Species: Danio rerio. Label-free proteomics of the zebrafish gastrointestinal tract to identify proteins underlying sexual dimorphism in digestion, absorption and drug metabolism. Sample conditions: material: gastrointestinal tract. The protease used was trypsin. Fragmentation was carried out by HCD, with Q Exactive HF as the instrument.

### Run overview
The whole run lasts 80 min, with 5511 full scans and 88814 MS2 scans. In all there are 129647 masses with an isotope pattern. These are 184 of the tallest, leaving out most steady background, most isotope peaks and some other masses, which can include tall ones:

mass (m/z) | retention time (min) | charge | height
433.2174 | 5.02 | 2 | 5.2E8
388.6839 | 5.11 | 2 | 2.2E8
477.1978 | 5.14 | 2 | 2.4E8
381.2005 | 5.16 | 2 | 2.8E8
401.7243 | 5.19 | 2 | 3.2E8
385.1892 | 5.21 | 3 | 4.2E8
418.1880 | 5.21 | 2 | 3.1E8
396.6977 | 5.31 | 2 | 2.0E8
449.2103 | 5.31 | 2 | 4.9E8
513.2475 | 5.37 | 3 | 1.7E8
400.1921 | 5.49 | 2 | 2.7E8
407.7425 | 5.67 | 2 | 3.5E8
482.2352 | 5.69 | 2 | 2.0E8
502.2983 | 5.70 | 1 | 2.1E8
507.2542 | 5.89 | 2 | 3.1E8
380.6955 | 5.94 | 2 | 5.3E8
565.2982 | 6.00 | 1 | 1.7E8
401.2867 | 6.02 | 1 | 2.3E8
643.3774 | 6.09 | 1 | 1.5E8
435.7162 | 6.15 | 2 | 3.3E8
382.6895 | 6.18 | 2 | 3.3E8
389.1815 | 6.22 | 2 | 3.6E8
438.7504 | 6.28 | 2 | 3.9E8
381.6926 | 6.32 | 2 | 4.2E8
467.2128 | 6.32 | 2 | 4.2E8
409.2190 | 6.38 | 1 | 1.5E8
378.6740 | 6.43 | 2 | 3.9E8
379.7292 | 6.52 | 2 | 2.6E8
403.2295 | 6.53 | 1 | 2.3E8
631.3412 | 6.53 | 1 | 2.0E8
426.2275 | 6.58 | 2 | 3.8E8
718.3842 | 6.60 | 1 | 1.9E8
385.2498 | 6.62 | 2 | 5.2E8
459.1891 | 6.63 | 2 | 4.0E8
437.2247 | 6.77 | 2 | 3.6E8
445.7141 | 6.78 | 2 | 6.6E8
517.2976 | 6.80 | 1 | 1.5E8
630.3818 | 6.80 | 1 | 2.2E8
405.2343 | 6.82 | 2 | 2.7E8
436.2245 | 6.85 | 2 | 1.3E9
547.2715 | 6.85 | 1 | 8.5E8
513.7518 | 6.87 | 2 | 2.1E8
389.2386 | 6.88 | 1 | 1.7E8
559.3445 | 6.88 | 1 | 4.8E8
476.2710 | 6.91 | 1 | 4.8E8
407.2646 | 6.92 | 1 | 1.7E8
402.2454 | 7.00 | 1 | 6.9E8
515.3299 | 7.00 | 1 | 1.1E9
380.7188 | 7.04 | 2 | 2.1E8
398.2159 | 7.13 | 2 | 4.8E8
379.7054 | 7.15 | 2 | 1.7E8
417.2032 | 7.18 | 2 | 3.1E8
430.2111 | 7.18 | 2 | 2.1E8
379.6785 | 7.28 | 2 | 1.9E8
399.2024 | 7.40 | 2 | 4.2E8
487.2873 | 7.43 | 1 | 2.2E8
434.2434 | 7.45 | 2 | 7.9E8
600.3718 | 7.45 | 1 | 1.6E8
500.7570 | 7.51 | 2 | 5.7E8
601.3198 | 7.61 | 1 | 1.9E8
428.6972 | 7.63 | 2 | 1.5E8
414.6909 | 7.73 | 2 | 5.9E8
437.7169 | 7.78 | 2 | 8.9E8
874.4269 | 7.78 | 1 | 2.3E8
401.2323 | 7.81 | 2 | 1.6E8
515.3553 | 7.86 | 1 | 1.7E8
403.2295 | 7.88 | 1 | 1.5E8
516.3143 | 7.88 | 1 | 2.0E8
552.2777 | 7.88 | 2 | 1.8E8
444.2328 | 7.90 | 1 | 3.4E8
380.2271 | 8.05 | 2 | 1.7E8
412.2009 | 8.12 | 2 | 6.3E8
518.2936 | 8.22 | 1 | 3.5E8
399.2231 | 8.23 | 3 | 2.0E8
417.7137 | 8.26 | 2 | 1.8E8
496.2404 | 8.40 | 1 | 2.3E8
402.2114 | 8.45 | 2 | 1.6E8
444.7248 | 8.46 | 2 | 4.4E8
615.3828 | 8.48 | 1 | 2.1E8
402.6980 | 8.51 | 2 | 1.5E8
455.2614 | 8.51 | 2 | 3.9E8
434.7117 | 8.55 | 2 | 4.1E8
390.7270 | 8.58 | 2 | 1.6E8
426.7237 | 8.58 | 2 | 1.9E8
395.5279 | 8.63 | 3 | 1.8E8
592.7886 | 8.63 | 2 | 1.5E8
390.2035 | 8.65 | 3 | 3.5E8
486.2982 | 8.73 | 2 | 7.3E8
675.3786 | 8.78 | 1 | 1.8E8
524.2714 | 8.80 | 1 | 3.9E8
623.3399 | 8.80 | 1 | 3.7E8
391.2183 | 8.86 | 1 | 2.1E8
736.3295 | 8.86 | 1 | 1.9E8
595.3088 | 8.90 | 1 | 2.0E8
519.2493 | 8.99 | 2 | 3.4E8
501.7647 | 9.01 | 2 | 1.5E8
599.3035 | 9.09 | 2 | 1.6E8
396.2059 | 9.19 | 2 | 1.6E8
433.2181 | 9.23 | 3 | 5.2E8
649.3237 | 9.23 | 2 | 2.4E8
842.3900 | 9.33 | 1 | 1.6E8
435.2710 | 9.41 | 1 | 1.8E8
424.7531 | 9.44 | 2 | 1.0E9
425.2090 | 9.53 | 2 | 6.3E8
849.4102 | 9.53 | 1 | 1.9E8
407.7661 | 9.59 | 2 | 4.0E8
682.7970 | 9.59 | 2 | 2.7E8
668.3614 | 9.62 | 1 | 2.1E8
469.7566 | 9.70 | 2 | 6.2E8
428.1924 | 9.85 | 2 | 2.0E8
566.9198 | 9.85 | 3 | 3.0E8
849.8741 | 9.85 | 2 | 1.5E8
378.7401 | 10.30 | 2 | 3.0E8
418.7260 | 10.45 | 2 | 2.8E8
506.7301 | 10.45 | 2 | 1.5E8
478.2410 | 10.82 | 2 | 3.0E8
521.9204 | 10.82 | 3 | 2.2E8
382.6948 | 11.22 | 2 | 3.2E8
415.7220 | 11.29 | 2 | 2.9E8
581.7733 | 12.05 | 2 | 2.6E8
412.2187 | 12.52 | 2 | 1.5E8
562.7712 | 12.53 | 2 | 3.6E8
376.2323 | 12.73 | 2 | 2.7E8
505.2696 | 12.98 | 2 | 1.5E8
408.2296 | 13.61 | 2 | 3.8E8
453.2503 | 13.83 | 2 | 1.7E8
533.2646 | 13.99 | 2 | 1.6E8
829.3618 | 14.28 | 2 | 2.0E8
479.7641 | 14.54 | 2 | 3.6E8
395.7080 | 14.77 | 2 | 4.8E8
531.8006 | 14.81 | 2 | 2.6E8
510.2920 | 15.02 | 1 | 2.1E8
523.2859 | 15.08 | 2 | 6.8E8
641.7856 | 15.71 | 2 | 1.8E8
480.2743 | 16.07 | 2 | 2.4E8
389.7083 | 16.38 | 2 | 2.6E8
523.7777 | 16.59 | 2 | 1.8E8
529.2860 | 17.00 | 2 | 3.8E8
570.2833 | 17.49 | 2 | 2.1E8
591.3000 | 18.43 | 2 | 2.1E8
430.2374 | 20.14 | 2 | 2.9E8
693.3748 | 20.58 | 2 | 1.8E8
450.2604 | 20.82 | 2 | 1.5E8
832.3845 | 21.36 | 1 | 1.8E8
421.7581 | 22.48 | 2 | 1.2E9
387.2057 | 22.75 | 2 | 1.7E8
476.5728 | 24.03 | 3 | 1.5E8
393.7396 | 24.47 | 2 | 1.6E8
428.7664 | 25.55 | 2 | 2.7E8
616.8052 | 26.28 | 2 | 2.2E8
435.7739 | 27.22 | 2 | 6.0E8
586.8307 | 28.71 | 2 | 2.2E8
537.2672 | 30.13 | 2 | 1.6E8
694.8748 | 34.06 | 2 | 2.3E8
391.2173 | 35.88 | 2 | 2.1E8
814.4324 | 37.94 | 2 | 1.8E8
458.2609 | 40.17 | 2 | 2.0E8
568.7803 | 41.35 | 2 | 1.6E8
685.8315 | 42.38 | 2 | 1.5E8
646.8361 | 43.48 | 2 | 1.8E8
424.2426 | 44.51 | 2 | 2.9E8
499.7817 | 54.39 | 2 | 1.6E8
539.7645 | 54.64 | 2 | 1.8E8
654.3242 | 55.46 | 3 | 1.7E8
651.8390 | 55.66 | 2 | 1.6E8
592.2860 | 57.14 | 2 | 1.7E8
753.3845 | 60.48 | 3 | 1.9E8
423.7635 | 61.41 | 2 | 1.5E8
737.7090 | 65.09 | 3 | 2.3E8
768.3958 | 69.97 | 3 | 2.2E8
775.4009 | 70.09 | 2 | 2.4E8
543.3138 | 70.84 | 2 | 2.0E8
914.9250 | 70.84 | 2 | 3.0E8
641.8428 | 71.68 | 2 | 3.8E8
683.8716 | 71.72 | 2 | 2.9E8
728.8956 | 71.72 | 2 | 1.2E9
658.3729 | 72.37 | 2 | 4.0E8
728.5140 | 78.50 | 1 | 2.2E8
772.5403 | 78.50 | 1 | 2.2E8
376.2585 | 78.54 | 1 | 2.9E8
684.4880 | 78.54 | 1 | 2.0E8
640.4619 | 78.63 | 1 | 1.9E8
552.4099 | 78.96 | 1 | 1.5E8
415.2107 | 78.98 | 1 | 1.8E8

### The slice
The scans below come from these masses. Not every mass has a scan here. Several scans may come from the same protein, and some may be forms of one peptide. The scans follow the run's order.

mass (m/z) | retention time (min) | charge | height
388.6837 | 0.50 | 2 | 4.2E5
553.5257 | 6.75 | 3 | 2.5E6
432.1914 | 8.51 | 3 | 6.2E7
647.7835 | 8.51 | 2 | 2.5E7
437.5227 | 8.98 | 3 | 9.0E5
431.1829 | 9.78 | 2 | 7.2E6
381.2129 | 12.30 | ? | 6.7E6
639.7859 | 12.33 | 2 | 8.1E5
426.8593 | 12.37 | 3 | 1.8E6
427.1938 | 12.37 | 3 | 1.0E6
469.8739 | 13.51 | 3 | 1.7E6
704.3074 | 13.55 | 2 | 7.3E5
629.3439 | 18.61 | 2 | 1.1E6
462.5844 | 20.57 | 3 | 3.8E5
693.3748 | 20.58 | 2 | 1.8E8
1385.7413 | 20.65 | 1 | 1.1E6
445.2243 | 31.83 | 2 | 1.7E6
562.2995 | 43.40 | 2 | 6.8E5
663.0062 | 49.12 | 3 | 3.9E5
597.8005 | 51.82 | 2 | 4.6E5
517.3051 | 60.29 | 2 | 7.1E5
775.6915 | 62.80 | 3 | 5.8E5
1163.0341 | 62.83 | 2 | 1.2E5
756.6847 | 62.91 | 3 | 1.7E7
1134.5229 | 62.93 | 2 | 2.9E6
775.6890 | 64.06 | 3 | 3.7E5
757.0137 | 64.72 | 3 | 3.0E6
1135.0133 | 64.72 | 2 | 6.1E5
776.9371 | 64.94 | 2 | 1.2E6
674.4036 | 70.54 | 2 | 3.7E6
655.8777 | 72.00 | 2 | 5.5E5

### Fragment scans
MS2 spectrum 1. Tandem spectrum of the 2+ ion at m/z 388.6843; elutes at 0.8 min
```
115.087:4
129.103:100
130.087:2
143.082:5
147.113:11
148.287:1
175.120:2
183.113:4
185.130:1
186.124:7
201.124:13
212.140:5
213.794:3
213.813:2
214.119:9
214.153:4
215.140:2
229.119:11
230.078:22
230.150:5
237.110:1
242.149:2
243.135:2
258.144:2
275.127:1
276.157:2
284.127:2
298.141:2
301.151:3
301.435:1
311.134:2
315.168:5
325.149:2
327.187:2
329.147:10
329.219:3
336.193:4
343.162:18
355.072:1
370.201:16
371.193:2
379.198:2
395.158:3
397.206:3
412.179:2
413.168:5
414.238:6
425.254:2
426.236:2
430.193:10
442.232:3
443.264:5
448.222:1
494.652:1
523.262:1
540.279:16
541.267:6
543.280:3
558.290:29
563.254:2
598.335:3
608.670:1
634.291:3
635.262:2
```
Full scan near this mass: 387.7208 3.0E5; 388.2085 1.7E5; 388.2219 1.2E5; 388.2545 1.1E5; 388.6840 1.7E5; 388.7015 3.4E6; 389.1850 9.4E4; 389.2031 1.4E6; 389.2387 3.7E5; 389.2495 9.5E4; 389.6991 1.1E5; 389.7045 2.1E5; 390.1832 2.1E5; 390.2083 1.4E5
Ions assigned: 129.103 is y1-H2O | 147.113 is y1 | 329.147 is b4 | 214.119 is b3 | 186.124 is a3 | 230.150 is y2-CH4SO | 143.082 is b2 | 115.087 is a2 | 301.151 is a4 | 634.291 is y6 | 130.087 is y1-NH3 | 563.254 is y5 | 311.134 is b4-H2O | 448.222 is y4
Candidate: AAADGPM(ox)K
Reliability: 90%
From: Glyceraldehyde-3-phosphate dehydrogenase (gapdh, Q5XJ10)

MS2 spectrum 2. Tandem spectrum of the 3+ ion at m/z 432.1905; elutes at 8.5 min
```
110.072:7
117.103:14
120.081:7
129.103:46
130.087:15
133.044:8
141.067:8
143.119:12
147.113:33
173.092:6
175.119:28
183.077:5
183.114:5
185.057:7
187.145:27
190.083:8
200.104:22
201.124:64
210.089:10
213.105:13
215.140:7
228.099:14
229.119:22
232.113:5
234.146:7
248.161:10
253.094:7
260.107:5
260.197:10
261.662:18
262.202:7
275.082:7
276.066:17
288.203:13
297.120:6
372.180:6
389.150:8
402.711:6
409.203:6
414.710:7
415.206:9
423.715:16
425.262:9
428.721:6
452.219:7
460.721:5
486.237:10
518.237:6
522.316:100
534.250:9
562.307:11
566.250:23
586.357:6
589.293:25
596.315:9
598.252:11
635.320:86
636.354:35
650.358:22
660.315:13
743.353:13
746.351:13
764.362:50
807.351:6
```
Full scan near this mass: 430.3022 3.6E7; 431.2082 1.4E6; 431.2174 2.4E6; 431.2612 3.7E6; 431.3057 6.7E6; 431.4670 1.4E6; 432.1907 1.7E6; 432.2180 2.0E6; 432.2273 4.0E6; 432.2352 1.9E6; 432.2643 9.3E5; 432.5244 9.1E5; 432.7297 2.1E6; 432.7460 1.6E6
Ions assigned: 129.103 is y1-H2O | 147.113 is y1 | 566.250 is y10-CH4SO++ | 130.087 is y1-NH3 | 660.315 is y6 | 743.353 is y7-CH4SO | 598.252 is y10++ | 486.237 is y9-CH4SO++ | 596.315 is y6-CH4SO | 133.044 is C(cam) immonium | 234.146 is y2 | 110.072 is H immonium | 452.219 is y4 | 807.351 is y7 | 428.721 is y8-CH4SO++ | 518.237 is y9++ | 260.107 is b2 | 460.721 is y8++ | 232.113 is a2
Candidate: VC(cam)DLM(ox)AHM(ox)ASK
Reliability: 90%
From: Glyceraldehyde-3-phosphate dehydrogenase (gapdh, Q5XJ10)

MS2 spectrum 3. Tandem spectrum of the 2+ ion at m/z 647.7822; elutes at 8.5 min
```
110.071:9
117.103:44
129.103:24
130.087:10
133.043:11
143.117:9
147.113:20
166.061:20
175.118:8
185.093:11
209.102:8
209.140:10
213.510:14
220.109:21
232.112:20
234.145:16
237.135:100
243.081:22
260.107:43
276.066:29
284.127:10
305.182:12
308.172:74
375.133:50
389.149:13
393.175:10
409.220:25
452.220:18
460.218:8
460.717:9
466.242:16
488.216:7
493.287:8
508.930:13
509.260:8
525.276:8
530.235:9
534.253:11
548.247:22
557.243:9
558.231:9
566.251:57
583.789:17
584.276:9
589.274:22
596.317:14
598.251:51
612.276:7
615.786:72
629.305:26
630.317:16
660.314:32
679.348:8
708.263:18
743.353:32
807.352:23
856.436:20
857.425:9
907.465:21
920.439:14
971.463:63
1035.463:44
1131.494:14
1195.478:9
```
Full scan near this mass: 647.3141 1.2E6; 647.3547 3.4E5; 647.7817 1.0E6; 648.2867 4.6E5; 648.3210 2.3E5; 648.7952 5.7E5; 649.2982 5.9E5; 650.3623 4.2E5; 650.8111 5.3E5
Same neutral mass as scan 2, at another charge and at about the same time. Shared peaks include scan 2's b2, y1, y2, y4, y6, y7, y8++ and y10++.
Ions assigned: 615.786 is p-CH4SO++ | 971.463 is y9-CH4SO | 566.251 is y10-CH4SO++ | 598.251 is y10++ | 375.133 is b3 | 1035.463 is y9 | 260.107 is b2 | 660.314 is y6 | 743.353 is y7-CH4SO | 129.103 is y1-H2O | 807.352 is y7 | 589.274 is y5 | 232.112 is a2 | 856.436 is y8-CH4SO | 147.113 is y1 | 452.220 is y4 | 234.145 is y2 | 920.439 is y8 | 596.317 is y6-CH4SO | 1131.494 is y10-CH4SO | 389.149 is int. C(cam)DL | 305.182 is y3 | 133.043 is C(cam) immonium | 130.087 is y1-NH3 | 460.717 is y8++ | 110.071 is H immonium | 1195.478 is y10 | 525.276 is y5-CH4SO | 488.216 is b4
Candidate: VC(cam)DLM(ox)AHM(ox)ASK
Reliability: 99%
From: Glyceraldehyde-3-phosphate dehydrogenase (gapdh, Q5XJ10)

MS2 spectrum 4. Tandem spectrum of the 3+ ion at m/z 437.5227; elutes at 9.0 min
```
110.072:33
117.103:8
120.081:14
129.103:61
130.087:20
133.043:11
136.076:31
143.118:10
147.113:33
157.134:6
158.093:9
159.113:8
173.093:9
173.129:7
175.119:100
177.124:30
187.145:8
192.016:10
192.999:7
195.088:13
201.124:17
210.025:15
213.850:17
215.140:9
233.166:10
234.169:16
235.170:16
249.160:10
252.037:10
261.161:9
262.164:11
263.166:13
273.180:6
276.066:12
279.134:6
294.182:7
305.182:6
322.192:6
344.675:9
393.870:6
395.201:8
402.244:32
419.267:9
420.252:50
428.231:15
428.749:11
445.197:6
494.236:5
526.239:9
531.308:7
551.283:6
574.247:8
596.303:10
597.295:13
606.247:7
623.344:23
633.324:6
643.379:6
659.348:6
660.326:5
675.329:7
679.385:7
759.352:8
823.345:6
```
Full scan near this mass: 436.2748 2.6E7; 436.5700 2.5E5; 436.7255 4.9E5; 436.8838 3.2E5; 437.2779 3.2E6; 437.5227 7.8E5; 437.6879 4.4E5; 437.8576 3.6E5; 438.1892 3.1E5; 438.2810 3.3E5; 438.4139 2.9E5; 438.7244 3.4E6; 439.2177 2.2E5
Ions assigned: 129.103 is y1-H2O | 147.113 is y1 | 110.072 is H immonium | 130.087 is y1-NH3 | 133.043 is C(cam) immonium | 574.247 is y10-CH4SO++ | 759.352 is y7-CH4SO | 606.247 is y10++ | 823.345 is y7 | 305.182 is y3
Candidate: VC(cam)DLM(diox)AHM(ox)ASK
Reliability: 40%
From: Glyceraldehyde-3-phosphate dehydrogenase (gapdh, Q5XJ10), if the peptide is right

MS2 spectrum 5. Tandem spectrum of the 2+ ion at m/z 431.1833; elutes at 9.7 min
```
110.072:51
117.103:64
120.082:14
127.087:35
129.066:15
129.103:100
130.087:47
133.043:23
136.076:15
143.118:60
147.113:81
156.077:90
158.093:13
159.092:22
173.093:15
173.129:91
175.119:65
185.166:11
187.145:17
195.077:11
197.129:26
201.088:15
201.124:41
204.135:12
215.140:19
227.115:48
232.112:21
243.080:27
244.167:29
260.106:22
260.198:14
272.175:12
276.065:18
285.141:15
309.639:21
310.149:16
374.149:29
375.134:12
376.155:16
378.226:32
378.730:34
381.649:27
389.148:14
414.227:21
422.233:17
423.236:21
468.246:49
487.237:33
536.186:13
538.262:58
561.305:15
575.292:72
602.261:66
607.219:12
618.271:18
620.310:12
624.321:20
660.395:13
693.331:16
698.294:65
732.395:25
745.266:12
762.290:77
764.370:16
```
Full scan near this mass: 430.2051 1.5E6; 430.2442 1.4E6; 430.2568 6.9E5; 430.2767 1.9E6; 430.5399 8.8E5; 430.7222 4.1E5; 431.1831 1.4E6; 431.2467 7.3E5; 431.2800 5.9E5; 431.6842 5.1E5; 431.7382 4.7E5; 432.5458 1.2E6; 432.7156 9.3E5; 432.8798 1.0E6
Compared with scan 2, this peptide measures about 433.20 Da lighter. Shared peaks include that scan's b2. Moved by the same mass, divided by the ion's charge: that scan's y6 to 227.115 (y2 here), y7 to 374.149 (y3 here), y10++ to 381.649 (y6++ here).
Ions assigned: 156.077 is y1 | 762.290 is y6 | 602.261 is y5 | 698.294 is y6-CH4SO | 538.262 is y5-CH4SO | 110.072 is H immonium | 227.115 is y2 | 487.237 is y4 | 374.149 is y3 | 381.649 is y6++ | 133.043 is C(cam) immonium | 260.106 is b2 | 423.236 is y4-CH4SO | 232.112 is a2 | 376.155 is int. DLM(ox) | 310.149 is y3-CH4SO | 389.148 is int. C(cam)DL | 536.186 is int. C(cam)DLM(ox) | 375.134 is b3
Candidate: VC(cam)DLM(ox)AH
Reliability: 99%
From: Glyceraldehyde-3-phosphate dehydrogenase (gapdh, Q5XJ10)

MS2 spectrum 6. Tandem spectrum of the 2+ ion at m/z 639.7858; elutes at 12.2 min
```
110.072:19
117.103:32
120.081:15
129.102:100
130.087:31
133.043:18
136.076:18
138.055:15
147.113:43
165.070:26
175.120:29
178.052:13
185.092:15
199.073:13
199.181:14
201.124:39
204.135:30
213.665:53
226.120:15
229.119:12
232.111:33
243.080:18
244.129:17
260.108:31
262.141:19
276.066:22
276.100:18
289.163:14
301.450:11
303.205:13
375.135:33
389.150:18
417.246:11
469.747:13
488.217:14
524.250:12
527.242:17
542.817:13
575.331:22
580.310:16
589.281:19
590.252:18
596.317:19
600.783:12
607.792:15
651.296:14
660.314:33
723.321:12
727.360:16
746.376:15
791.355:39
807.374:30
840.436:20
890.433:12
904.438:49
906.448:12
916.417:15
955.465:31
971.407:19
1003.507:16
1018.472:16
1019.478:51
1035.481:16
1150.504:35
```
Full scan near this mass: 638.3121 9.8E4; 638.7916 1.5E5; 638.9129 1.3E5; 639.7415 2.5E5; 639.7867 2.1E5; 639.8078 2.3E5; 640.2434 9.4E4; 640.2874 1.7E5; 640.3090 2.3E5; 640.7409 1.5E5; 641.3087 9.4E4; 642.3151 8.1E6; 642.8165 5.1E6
Against scan 2, the neutral mass is about 15.99 Da lighter. The peaks in common include scan 2's b2, y1 and y6. Moved by the same mass, divided by the ion's charge: scan 2's y7 to 791.355, y10++ to 590.252.
Ions assigned: 129.102 is y1-H2O | 1019.478 is y9 | 904.438 is y8 | 147.113 is y1 | 791.355 is y7 | 232.111 is a2 | 660.314 is y6 | 375.135 is b3 | 260.108 is b2 | 955.465 is y9-CH4SO | 130.087 is y1-NH3 | 840.436 is y8-CH4SO | 110.072 is H immonium | 589.281 is y5 | 596.317 is y6-CH4SO | 389.150 is int. C(cam)DL | 590.252 is y10++ | 133.043 is C(cam) immonium | 727.360 is y7-CH4SO | 607.792 is p-CH4SO++ | 488.217 is b4
Candidate: VC(cam)DLMAHM(ox)ASK
Reliability: 99%
From: Glyceraldehyde-3-phosphate dehydrogenase (gapdh, Q5XJ10)
Another precursor seems to contribute: M(ox)C(cam)C(cam)C(cam)AYNVGK, charge 2, m/z 639.74; its peaks: 204.135 is y2 | 303.205 is y3 | 417.246 is y4 | 580.310 is y5 | 971.407 is y8

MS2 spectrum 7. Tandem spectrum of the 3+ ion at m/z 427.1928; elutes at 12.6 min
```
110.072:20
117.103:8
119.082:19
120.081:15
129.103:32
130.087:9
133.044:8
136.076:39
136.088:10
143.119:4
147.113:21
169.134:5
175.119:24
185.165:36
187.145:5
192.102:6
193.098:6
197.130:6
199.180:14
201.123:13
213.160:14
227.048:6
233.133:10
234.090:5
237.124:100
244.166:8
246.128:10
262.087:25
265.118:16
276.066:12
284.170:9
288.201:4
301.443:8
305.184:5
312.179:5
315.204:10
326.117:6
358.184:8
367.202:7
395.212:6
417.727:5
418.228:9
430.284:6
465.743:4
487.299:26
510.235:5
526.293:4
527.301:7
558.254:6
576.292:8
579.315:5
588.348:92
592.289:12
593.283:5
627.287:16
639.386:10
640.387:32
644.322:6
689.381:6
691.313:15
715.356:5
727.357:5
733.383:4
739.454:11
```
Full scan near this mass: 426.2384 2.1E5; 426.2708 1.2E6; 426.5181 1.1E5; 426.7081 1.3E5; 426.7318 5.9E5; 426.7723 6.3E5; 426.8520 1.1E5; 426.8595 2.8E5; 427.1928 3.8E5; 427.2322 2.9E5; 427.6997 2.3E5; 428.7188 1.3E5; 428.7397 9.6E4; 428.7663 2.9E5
Ions assigned: 129.103 is y1-H2O | 147.113 is y1 | 110.072 is H immonium | 627.287 is y6-NH3 | 130.087 is y1-NH3 | 133.044 is C(cam) immonium | 644.322 is y6 | 305.184 is y3 | 727.357 is y7-CH4SO | 510.235 is y9++
Candidate: VC(cam)DLM(ox)AHMASK via the M+1 peak
Reliability: 40%
From: Glyceraldehyde-3-phosphate dehydrogenase (gapdh, Q5XJ10), if the peptide is right

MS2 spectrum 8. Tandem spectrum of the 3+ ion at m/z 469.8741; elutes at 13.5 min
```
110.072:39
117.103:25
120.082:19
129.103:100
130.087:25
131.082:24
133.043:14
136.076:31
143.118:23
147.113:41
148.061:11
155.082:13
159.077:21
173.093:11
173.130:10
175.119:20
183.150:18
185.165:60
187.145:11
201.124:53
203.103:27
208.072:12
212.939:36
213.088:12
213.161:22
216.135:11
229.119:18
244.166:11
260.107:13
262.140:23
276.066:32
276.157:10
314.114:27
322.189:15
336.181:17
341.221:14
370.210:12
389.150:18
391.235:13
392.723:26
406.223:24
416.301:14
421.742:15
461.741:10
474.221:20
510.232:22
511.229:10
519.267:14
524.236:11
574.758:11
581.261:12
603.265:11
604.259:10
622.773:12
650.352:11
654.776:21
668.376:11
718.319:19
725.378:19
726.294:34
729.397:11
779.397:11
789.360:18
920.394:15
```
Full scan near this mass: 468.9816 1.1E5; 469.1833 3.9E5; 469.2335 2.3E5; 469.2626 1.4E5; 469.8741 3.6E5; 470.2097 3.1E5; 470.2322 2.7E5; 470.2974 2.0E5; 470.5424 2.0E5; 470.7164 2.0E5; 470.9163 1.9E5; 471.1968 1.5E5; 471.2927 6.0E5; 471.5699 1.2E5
Compared with scan 3, the neutral mass is about 113.05 Da heavier. Recurring here: scan 3's b2. Shifted by that mass, divided by the ion's charge: scan 3's y7 to 920.394 (y8 here), y10++ to 654.776 (y11++ here).
Ions assigned: 110.072 is H immonium | 654.776 is y11++ | 718.319 is y6 | 789.360 is y7 | 920.394 is y8 | 133.043 is C(cam) immonium | 260.107 is b2 | 622.773 is y11-CH4SO++ | 581.261 is y5 | 574.758 is y10++ | 148.061 is y1 | 173.093 is y3-H2O++ | 276.157 is y2
Candidate: VC(cam)DLMAHM(ox)ASKE
Reliability: 90%
From: Glyceraldehyde-3-phosphate dehydrogenase (gapdh, Q5XJ10)

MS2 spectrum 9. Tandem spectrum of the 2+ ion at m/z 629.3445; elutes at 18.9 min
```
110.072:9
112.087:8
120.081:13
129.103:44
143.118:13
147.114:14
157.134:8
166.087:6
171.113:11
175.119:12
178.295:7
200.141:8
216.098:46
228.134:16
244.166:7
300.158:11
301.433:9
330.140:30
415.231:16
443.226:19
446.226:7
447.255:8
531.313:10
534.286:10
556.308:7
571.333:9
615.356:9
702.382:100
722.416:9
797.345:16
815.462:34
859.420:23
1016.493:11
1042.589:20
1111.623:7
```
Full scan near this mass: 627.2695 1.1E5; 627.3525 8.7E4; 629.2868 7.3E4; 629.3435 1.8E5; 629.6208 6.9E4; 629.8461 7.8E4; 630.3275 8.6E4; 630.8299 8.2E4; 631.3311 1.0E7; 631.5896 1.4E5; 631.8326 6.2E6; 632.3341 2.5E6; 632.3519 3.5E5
Ions assigned: 702.382 is y8 | 216.098 is b2 | 129.103 is y1-H2O | 815.462 is y9 | 330.140 is b3 | 1042.589 is y11 | 443.226 is b4 | 415.231 is a4 | 228.134 is int. NI | 147.114 is y1 | 534.286 is y6 | 447.255 is y5 | 200.141 is y2-H2O | 556.308 is b5
Candidate: SQNIIPASTGAAK
Reliability: 99%
From: Glyceraldehyde-3-phosphate dehydrogenase (gapdh, Q5XJ10)

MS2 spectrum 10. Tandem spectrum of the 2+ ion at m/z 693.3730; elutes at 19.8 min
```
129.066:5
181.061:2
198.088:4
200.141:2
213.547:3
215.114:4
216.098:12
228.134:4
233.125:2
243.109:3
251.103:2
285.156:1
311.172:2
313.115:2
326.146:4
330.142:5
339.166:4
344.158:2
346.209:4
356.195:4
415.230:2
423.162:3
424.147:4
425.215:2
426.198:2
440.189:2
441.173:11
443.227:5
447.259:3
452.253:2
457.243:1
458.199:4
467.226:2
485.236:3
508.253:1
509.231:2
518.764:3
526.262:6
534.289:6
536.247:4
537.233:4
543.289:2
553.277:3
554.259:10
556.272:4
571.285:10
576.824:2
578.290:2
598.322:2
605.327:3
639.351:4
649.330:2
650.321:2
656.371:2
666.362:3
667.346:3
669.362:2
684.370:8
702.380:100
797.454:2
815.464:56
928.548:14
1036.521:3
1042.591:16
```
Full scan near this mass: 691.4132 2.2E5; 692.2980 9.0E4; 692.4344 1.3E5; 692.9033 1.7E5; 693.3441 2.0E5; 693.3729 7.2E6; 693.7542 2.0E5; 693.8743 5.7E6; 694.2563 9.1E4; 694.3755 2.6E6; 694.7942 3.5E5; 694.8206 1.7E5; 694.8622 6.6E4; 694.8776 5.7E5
Compared with scan 9, the neutral mass is about 128.06 Da heavier. Recurring here: that scan's y5, y6, y8, y9 and y11. Shifted by that mass: scan 9's b2 to 344.158 (b4 here), b3 to 458.199 (b5 here), b4 to 571.285 (b6 here), b5 to 684.370 (b7 here).
Ions assigned: 702.380 is y8 | 815.464 is y9 | 1042.591 is y11 | 928.548 is y10 | 216.098 is b3 | 441.173 is b5-NH3 | 554.259 is b6-NH3 | 571.285 is b6 | 684.370 is b7 | 534.289 is y6 | 330.142 is int. SQN | 129.066 is b2 | 443.227 is int. SQNI | 346.209 is y4 | 356.195 is int. QNI | 215.114 is int. QN-CO | 458.199 is b5 | 198.088 is b3-H2O | 228.134 is int. NI | 326.146 is b4-H2O | 667.346 is b7-NH3 | 447.259 is y5 | 243.109 is int. QN | 666.362 is b7-H2O | 553.277 is b6-H2O | 485.236 is int. PASTGA | 605.327 is y7 | 344.158 is b4 | 543.289 is a6 | 200.141 is y2-H2O | 576.824 is y12-H2O++ | 797.454 is y9-H2O | 656.371 is a7 | 440.189 is b5-H2O
Candidate: GASQNIIPASTGAAK
Reliability: 99%
From: Glyceraldehyde-3-phosphate dehydrogenase (gapdh, Q5XJ10)

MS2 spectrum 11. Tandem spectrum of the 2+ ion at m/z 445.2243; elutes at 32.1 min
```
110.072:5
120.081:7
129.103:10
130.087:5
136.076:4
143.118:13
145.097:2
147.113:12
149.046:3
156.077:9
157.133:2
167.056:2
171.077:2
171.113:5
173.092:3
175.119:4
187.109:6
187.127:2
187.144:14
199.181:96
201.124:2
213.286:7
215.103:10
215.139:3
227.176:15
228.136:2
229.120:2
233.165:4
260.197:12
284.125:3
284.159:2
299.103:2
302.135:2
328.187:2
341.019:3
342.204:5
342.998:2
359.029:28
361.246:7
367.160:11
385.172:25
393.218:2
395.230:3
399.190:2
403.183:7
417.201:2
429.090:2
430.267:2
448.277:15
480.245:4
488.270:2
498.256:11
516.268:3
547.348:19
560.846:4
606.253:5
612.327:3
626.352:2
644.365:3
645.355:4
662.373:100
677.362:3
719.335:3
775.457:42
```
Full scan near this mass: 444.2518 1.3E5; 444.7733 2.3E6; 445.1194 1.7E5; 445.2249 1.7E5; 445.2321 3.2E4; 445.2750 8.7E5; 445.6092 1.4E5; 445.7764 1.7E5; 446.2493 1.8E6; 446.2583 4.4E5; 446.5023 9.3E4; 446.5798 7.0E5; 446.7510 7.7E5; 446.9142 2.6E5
Ions assigned: nothing assigned
Candidate: none found

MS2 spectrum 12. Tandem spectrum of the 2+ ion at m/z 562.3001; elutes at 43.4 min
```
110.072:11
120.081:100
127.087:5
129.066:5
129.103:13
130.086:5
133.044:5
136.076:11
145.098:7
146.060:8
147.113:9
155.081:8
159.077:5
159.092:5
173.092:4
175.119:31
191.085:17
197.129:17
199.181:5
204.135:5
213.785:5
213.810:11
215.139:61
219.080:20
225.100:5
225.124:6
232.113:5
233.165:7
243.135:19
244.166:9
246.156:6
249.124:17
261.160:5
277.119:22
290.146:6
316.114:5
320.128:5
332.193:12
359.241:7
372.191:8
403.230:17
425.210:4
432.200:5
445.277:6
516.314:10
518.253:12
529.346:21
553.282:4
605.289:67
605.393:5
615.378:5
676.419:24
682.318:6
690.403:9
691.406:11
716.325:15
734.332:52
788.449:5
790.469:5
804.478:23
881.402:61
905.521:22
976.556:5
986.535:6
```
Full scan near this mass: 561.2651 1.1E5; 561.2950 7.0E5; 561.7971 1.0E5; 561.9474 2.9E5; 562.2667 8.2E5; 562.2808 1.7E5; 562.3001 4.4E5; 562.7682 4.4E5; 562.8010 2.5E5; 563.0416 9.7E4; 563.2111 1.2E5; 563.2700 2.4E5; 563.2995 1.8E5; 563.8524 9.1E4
Ions assigned: 120.081 is F immonium | 175.119 is y1 | 676.419 is y6 | 804.478 is y7 | 905.521 is y8 | 529.346 is y5 | 219.080 is b2 | 191.085 is a2 | 155.081 is b2-CH4SO | 359.241 is y3 | 246.156 is y2 | 976.556 is y9 | 320.128 is b3
Candidate: M(ox)ATQFGILAR
Reliability: 99%
From: Calcium uniporter protein, mitochondrial (mcu, Q08BI9)

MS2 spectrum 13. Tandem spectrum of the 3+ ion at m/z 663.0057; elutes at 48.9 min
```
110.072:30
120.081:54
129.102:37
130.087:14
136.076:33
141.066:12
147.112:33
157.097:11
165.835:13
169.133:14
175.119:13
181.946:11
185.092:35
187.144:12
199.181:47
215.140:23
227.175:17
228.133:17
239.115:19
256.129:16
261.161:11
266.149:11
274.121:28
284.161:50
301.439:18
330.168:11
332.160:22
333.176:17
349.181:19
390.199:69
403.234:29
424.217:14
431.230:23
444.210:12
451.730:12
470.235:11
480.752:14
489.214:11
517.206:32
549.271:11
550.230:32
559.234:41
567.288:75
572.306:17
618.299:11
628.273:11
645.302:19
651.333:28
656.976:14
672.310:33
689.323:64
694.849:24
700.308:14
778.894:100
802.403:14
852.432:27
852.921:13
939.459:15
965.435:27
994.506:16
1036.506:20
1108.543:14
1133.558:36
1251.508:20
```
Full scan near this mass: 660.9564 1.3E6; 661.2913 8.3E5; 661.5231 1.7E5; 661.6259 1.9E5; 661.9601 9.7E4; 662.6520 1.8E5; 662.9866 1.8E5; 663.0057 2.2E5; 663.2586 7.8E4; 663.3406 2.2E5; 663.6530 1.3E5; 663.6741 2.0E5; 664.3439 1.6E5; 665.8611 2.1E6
Ions assigned: 778.894 is y15++ | 567.288 is y10++ | 689.323 is y6 | 120.081 is F immonium | 284.161 is b3 | 1133.558 is y10 | 185.092 is b2 | 110.072 is H immonium | 403.234 is a4 | 651.333 is y12++ | 852.432 is y16++ | 694.849 is y13++ | 431.230 is b4 | 332.160 is y3-NH3 | 1036.506 is y9 | 349.181 is y3 | 256.129 is int. PAS | 939.459 is y8 | 424.217 is int. PASPA | 802.403 is y7 | 175.119 is y1 | 266.149 is b3-H2O | 470.235 is y8++ | 157.097 is a2
Candidate: SPVFPASPAPPHLPQDSSR
Reliability: 99%
From: Ubiquitin-conjugating enzyme E2 J1 (ube2j1, Q6P7Y0)

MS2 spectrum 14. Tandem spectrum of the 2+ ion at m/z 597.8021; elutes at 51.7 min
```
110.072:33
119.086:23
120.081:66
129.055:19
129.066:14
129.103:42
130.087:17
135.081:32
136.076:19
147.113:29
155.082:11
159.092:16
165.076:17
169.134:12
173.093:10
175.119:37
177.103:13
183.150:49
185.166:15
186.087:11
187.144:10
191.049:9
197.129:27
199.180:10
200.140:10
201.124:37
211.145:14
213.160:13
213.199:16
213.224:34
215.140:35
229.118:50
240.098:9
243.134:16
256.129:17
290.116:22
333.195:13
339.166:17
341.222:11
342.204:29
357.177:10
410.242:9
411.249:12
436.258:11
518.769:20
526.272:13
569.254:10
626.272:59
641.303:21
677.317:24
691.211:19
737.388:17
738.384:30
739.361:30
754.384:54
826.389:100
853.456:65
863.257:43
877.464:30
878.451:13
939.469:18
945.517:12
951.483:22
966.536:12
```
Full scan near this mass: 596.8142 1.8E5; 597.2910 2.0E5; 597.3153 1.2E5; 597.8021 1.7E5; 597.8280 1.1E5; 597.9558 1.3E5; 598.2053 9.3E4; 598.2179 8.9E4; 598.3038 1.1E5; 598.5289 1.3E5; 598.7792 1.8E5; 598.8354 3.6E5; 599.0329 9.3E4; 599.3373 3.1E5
Ions assigned: 826.389 is y7 | 120.081 is F immonium | 626.272 is y5 | 175.119 is y1 | 739.361 is y6 | 518.769 is y9++ | 939.469 is y8 | 256.129 is b3 | 569.254 is y4
Candidate: TGPISIGSFC(cam)R
Reliability: 99%
From: CUB domain containing protein 1b (cdcp1b, A0A2R8PY98)

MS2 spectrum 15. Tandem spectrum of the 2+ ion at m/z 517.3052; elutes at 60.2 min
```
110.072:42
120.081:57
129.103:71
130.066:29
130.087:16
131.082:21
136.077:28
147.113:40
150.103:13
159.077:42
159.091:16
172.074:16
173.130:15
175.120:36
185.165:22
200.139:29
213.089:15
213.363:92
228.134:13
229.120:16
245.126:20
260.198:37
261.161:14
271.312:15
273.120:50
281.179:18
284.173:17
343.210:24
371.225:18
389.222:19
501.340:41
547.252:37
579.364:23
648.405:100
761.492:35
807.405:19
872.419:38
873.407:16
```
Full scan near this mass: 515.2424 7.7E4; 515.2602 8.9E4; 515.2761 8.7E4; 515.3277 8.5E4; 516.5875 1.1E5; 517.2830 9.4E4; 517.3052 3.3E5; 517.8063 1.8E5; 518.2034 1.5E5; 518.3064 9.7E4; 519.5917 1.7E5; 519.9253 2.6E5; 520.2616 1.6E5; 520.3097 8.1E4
Ions assigned: 648.405 is y5 | 129.103 is y1-H2O | 120.081 is F immonium | 273.120 is b3 | 159.077 is b2 | 501.340 is y4 | 147.113 is y1 | 260.198 is y2 | 761.492 is y6 | 200.139 is int. NI-CO | 131.082 is a2 | 245.126 is a3 | 389.222 is int. FLQ | 371.225 is y3-NH3 | 130.087 is y1-NH3 | 172.074 is int. GN | 261.161 is int. IF | 228.134 is int. NI
Candidate: TGNIFLQLK
Reliability: 98%
From: COMM domain-containing protein 7 (commd7, Q6DBX2)

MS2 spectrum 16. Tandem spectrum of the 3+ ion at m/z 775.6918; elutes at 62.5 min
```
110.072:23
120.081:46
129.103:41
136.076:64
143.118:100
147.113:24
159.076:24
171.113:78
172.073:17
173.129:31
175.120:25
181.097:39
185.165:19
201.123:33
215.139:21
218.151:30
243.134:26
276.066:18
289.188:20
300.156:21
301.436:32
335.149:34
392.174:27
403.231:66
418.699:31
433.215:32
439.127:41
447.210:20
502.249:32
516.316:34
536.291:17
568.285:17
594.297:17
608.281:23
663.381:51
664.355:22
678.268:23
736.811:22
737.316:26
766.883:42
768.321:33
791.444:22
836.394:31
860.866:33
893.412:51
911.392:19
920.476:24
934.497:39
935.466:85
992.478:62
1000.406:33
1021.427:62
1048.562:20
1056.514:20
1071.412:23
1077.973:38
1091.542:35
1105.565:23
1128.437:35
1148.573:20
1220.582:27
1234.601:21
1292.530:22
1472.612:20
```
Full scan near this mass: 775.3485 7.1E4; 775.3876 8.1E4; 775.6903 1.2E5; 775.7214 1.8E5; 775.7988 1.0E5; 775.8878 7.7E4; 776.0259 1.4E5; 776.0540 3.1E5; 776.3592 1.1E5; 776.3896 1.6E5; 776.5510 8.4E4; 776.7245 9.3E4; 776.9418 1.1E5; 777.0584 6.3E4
Ions assigned: 143.118 is a2 | 171.113 is b2 | 136.076 is Y immonium | 1021.427 is y17++ | 120.081 is F immonium | 1077.973 is y18++ | 335.149 is y2 | 860.866 is y14++ | 768.321 is y6 | 175.120 is y1 | 110.072 is H immonium | 1071.412 is y9 | 1056.514 is b9 | 911.392 is y15++
Candidate: GILGYTEH(cam)QVVSTDFNGDC(cam)R
Reliability: 25%
Alternative assignments: GILGYTE(cam)HQVVSTDFNGDC(cam)R, probability 10%
The fragments leave the site open.
From: Glyceraldehyde-3-phosphate dehydrogenase (gapdh, Q5XJ10), if the peptide is right

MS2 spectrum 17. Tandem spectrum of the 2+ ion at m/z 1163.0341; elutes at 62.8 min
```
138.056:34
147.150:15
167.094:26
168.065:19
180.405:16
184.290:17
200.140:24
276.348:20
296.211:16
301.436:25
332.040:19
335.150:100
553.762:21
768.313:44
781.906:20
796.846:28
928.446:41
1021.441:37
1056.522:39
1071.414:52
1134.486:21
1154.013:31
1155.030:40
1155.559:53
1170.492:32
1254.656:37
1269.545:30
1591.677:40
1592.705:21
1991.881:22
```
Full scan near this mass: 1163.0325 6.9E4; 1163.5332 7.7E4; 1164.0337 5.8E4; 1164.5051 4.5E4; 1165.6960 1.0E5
Ions assigned: 335.150 is y2 | 1155.559 is b10 | 1071.414 is y9 | 768.313 is y6 | 928.446 is b8 | 1591.677 is y13 | 1056.522 is b9 | 1254.656 is b11 | 1021.441 is y17++ | 1170.492 is y10 | 1154.013 is p-H2O++ | 1269.545 is y11
Candidate: GILGYTEH(cam)QVVSTDFNGDC(cam)R
Reliability: 40%
From: Glyceraldehyde-3-phosphate dehydrogenase (gapdh, Q5XJ10), if the peptide is right

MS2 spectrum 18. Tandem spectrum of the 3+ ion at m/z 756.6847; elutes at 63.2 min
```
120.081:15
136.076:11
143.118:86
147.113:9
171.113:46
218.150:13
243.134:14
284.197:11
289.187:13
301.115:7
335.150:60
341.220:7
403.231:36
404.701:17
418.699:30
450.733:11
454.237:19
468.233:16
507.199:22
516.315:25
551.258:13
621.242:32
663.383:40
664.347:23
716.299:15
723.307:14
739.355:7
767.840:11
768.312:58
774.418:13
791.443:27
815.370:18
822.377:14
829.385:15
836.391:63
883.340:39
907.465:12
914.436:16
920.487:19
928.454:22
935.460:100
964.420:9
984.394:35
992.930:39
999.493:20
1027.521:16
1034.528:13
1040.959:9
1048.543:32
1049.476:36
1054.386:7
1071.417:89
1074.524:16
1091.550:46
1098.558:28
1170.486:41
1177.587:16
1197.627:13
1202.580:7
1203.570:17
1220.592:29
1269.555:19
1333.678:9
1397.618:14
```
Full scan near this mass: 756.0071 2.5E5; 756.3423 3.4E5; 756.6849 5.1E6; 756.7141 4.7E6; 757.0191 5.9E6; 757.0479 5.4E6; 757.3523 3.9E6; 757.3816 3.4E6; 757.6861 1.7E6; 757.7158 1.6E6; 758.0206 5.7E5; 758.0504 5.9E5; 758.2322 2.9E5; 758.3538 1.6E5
Ions assigned: 1071.417 is y9 | 143.118 is a2 | 335.150 is y2 | 768.312 is y6 | 171.113 is b2 | 1170.486 is y10 | 883.340 is y7 | 992.930 is y17++ | 1049.476 is y18++ | 984.394 is y8 | 621.242 is y5 | 1098.558 is b10 | 507.199 is y4 | 999.493 is b9 | 1269.555 is y11 | 120.081 is F immonium | 1397.618 is y12 | 1197.627 is b11 | 767.840 is y13++ | 136.076 is Y immonium | 284.197 is b3 | 964.420 is y16++ | 1040.959 is y18-NH3++ | 1054.386 is y9-NH3 | 341.220 is b4
Candidate: GILGYTEHQVVSTDFNGDC(cam)R
Reliability: 99%
From: Glyceraldehyde-3-phosphate dehydrogenase (gapdh, Q5XJ10)

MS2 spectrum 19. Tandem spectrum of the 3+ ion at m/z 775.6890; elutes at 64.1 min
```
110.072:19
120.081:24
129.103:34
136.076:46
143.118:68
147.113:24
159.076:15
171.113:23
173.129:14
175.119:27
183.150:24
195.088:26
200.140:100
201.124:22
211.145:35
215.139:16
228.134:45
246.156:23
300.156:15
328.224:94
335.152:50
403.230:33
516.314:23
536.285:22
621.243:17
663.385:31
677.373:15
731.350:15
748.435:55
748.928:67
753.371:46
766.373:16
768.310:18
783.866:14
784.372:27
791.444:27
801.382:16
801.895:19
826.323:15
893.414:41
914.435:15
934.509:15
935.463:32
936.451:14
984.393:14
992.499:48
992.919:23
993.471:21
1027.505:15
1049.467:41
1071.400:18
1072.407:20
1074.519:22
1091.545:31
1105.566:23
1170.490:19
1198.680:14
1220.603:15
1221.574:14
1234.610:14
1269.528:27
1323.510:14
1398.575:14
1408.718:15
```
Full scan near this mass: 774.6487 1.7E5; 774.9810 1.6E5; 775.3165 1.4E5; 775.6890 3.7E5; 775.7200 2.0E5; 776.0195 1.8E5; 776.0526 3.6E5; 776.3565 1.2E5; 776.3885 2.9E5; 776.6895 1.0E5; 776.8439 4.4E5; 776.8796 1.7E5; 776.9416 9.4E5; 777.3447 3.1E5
Relative to scan 18, the neutral mass is about 57.01 Da heavier. The peaks in common include scan 18's y5, y6, y8, y9, y10, y11, y17++ and y18++.
Ions assigned: 200.140 is a2 | 335.152 is y2 | 136.076 is Y immonium | 228.134 is b2 | 1049.467 is y18++ | 175.119 is y1 | 1269.528 is y11 | 120.081 is F immonium | 992.919 is y17++ | 1072.407 is y9 M+1 | 110.072 is H immonium | 1170.490 is y10 | 1071.400 is y9 | 768.310 is y6 | 621.243 is y5 | 984.393 is y8
Candidate: (cam)-GILGYTEHQVVSTDFNGDC(cam)R
Reliability: 70%
From: Glyceraldehyde-3-phosphate dehydrogenase (gapdh, Q5XJ10), if the peptide is right

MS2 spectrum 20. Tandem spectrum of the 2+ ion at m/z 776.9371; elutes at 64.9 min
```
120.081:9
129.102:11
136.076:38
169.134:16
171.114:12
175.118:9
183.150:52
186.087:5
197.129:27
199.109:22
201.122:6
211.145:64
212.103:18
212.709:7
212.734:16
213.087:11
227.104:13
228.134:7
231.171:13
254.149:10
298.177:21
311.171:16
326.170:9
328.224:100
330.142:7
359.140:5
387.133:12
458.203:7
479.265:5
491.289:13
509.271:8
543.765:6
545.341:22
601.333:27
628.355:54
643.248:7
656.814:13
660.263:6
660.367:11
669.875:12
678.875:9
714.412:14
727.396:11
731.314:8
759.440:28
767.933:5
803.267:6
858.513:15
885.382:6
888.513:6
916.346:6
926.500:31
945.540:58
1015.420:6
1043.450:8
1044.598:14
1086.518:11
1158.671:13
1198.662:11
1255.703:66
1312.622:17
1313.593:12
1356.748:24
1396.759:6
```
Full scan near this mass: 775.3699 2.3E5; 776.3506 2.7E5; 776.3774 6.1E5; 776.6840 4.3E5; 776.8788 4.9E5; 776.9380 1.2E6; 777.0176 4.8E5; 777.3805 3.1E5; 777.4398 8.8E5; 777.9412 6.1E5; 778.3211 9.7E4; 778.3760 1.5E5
Ions assigned: nothing assigned
Candidate: unidentified

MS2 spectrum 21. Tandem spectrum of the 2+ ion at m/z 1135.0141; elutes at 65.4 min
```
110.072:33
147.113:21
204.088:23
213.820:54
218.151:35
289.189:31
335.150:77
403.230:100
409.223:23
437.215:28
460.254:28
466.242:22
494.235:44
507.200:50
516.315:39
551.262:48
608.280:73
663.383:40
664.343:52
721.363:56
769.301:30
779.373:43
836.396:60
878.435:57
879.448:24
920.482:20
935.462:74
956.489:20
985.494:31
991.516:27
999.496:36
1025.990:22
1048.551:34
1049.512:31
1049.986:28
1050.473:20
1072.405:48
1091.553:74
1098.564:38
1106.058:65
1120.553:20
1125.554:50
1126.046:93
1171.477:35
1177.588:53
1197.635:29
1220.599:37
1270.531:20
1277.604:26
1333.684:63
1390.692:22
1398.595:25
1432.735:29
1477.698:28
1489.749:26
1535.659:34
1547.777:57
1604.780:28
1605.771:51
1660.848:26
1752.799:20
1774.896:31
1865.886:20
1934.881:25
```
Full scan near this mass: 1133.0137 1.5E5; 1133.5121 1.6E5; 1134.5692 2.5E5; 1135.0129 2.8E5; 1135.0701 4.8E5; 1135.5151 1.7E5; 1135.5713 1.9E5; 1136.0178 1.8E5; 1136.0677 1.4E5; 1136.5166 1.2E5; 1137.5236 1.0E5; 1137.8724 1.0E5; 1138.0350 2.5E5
Relative to scan 18, the neutral mass is about 0.98 Da heavier. Shared peaks include that scan's b9, b10, b11, y2 and y4. Moved by the same mass: scan 18's y6 to 769.301, y9 to 1072.405, y10 to 1171.477, y11 to 1270.531, y12 to 1398.595.
Ions assigned: 335.150 is y2 | 507.200 is y4 | 1072.405 is y9 | 1098.564 is b10 | 999.496 is b9 | 1171.477 is y10 | 1535.659 is y13 | 110.072 is H immonium | 769.301 is y6 | 1197.635 is b11 | 1398.595 is y12 | 1934.881 is b18 | 1270.531 is y11
Candidate: GILGYTEHQVVSTDFN(deam)GDC(cam)R
Reliability: 90%
From: Glyceraldehyde-3-phosphate dehydrogenase (gapdh, Q5XJ10)

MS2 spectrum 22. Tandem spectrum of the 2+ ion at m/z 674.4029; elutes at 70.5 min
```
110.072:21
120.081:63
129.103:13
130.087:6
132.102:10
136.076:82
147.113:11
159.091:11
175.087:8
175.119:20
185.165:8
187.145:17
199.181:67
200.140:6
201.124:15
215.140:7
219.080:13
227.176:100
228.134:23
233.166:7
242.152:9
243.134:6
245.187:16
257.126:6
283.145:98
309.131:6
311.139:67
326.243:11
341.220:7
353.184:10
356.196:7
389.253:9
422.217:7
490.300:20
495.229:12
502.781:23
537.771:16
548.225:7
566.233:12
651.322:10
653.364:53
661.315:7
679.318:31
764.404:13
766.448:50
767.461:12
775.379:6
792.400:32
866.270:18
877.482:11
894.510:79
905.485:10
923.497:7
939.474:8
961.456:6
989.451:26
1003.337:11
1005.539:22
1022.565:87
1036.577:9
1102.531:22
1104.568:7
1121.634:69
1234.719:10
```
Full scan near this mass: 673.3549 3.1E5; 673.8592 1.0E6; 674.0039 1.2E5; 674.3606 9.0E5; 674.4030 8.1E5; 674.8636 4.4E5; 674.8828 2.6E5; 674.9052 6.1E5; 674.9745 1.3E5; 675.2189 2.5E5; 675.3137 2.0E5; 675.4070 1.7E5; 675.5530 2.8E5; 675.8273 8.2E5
Ions assigned: 227.176 is b2 | 1022.565 is y8 | 136.076 is Y immonium | 894.510 is y7 | 1121.634 is y9 | 199.181 is a2 | 653.364 is y5 | 766.448 is y6 | 228.134 is int. VQ | 502.781 is y8-H2O++ | 1005.539 is y8-NH3 | 490.300 is y4 | 175.119 is y1 | 187.145 is int. TL-CO | 326.243 is b3 | 877.482 is y7-NH3 | 1234.719 is y10 | 389.253 is y3 | 242.152 is int. QL | 215.140 is int. TL | 341.220 is int. LVQ | 356.196 is int. VQQ | 257.126 is int. QQ | 200.140 is int. VQ-CO
Candidate: ILVQQLYTTLR
Reliability: 99%
From: Calcium uniporter protein, mitochondrial (mcu, Q08BI9)

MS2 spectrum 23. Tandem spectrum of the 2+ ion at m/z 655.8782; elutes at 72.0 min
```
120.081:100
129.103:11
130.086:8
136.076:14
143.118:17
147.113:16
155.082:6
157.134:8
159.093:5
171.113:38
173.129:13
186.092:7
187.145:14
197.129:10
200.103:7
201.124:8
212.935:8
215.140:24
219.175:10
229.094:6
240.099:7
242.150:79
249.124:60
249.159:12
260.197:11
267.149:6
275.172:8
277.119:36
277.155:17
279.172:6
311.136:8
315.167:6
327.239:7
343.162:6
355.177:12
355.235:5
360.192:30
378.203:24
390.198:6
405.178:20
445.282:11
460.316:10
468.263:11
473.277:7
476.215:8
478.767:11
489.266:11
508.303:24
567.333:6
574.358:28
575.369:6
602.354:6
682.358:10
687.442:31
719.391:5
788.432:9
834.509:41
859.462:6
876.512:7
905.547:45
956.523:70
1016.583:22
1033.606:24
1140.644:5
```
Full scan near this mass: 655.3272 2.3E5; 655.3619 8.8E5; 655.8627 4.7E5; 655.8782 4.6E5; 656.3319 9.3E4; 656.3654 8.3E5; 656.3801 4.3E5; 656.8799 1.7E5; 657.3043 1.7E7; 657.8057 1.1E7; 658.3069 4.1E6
Ions assigned: 242.150 is b3 | 956.523 is y8 | 171.113 is b2 | 143.118 is a2 | 147.113 is y1 | 355.177 is int. PAW | 478.767 is y8++ | 129.103 is y1-H2O | 489.266 is y4 | 468.263 is int. LPAW | 682.358 is int. PAWIVD | 788.432 is y6 | 130.086 is y1-NH3 | 275.172 is y2 | 327.239 is a4 | 859.462 is y7 | 567.333 is int. PAWIV | 343.162 is int. VDQ | 390.198 is y3 | 602.354 is y5 | 1140.644 is y10 | 159.093 is W immonium | 355.235 is b4
Candidate: GIALPAWIVDQK
Reliability: 99%
From: Translocation protein SEC63 homolog (sec63, Q6DGY6)

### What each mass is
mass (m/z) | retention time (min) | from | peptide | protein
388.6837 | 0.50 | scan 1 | AAADGPM(ox)K | gapdh
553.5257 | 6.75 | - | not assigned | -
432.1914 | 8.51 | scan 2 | VC(cam)DLM(ox)AHM(ox)ASK | gapdh
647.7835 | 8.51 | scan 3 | VC(cam)DLM(ox)AHM(ox)ASK | gapdh
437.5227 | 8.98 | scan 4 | VC(cam)DLM(diox)AHM(ox)ASK (only a guess) | gapdh, if the peptide is right
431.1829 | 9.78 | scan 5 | VC(cam)DLM(ox)AH | gapdh
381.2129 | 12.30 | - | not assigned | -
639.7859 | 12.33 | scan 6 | VC(cam)DLMAHM(ox)ASK | gapdh
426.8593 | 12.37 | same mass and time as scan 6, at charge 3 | VC(cam)DLMAHM(ox)ASK | gapdh
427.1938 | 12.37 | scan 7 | VC(cam)DLM(ox)AHMASK via the M+1 peak (only a guess) | gapdh, if the peptide is right
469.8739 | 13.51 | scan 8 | VC(cam)DLMAHM(ox)ASKE | gapdh
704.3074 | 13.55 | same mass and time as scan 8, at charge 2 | VC(cam)DLMAHM(ox)ASKE | gapdh
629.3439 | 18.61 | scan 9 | SQNIIPASTGAAK | gapdh
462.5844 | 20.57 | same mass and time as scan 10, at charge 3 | GASQNIIPASTGAAK | gapdh
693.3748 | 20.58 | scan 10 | GASQNIIPASTGAAK | gapdh
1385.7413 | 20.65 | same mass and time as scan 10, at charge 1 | GASQNIIPASTGAAK | gapdh
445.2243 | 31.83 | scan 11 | not assigned | -
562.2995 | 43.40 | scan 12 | M(ox)ATQFGILAR | mcu
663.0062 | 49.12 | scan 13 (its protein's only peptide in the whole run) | SPVFPASPAPPHLPQDSSR | ube2j1 (rests on one peptide)
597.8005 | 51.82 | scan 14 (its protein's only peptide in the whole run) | TGPISIGSFC(cam)R | cdcp1b (rests on one peptide)
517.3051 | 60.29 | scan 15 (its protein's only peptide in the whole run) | TGNIFLQLK | commd7 (rests on one peptide)
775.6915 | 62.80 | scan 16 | GILGYTEH(cam)QVVSTDFNGDC(cam)R (only a guess) | gapdh, if the peptide is right
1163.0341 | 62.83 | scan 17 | GILGYTEH(cam)QVVSTDFNGDC(cam)R (only a guess) | gapdh, if the peptide is right
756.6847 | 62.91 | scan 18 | GILGYTEHQVVSTDFNGDC(cam)R | gapdh
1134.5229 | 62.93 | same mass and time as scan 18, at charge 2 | GILGYTEHQVVSTDFNGDC(cam)R | gapdh
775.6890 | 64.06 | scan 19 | (cam)-GILGYTEHQVVSTDFNGDC(cam)R (uncertain) | gapdh, if the peptide is right
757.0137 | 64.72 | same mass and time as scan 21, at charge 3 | GILGYTEHQVVSTDFN(deam)GDC(cam)R | gapdh
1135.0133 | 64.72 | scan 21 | GILGYTEHQVVSTDFN(deam)GDC(cam)R | gapdh
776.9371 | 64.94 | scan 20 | not assigned | -
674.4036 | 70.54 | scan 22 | ILVQQLYTTLR | mcu
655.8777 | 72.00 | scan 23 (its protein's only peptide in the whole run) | GIALPAWIVDQK | sec63 (rests on one peptide)

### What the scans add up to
- Scans 1, 2, 3, 5, 6, 8, 9, 10, 18 and 21: 7 peptides of Glyceraldehyde-3-phosphate dehydrogenase (gapdh, Q5XJ10). These scans cover residues 199-213, 262-289 and 322-333 of its 333 residues. Scans 4, 7, 16, 17 and 19 may belong here too.
- Scans 12 and 22: 2 peptides of Calcium uniporter protein, mitochondrial (mcu, Q08BI9). These scans cover residues 205-215 and 267-276 of its 376 residues.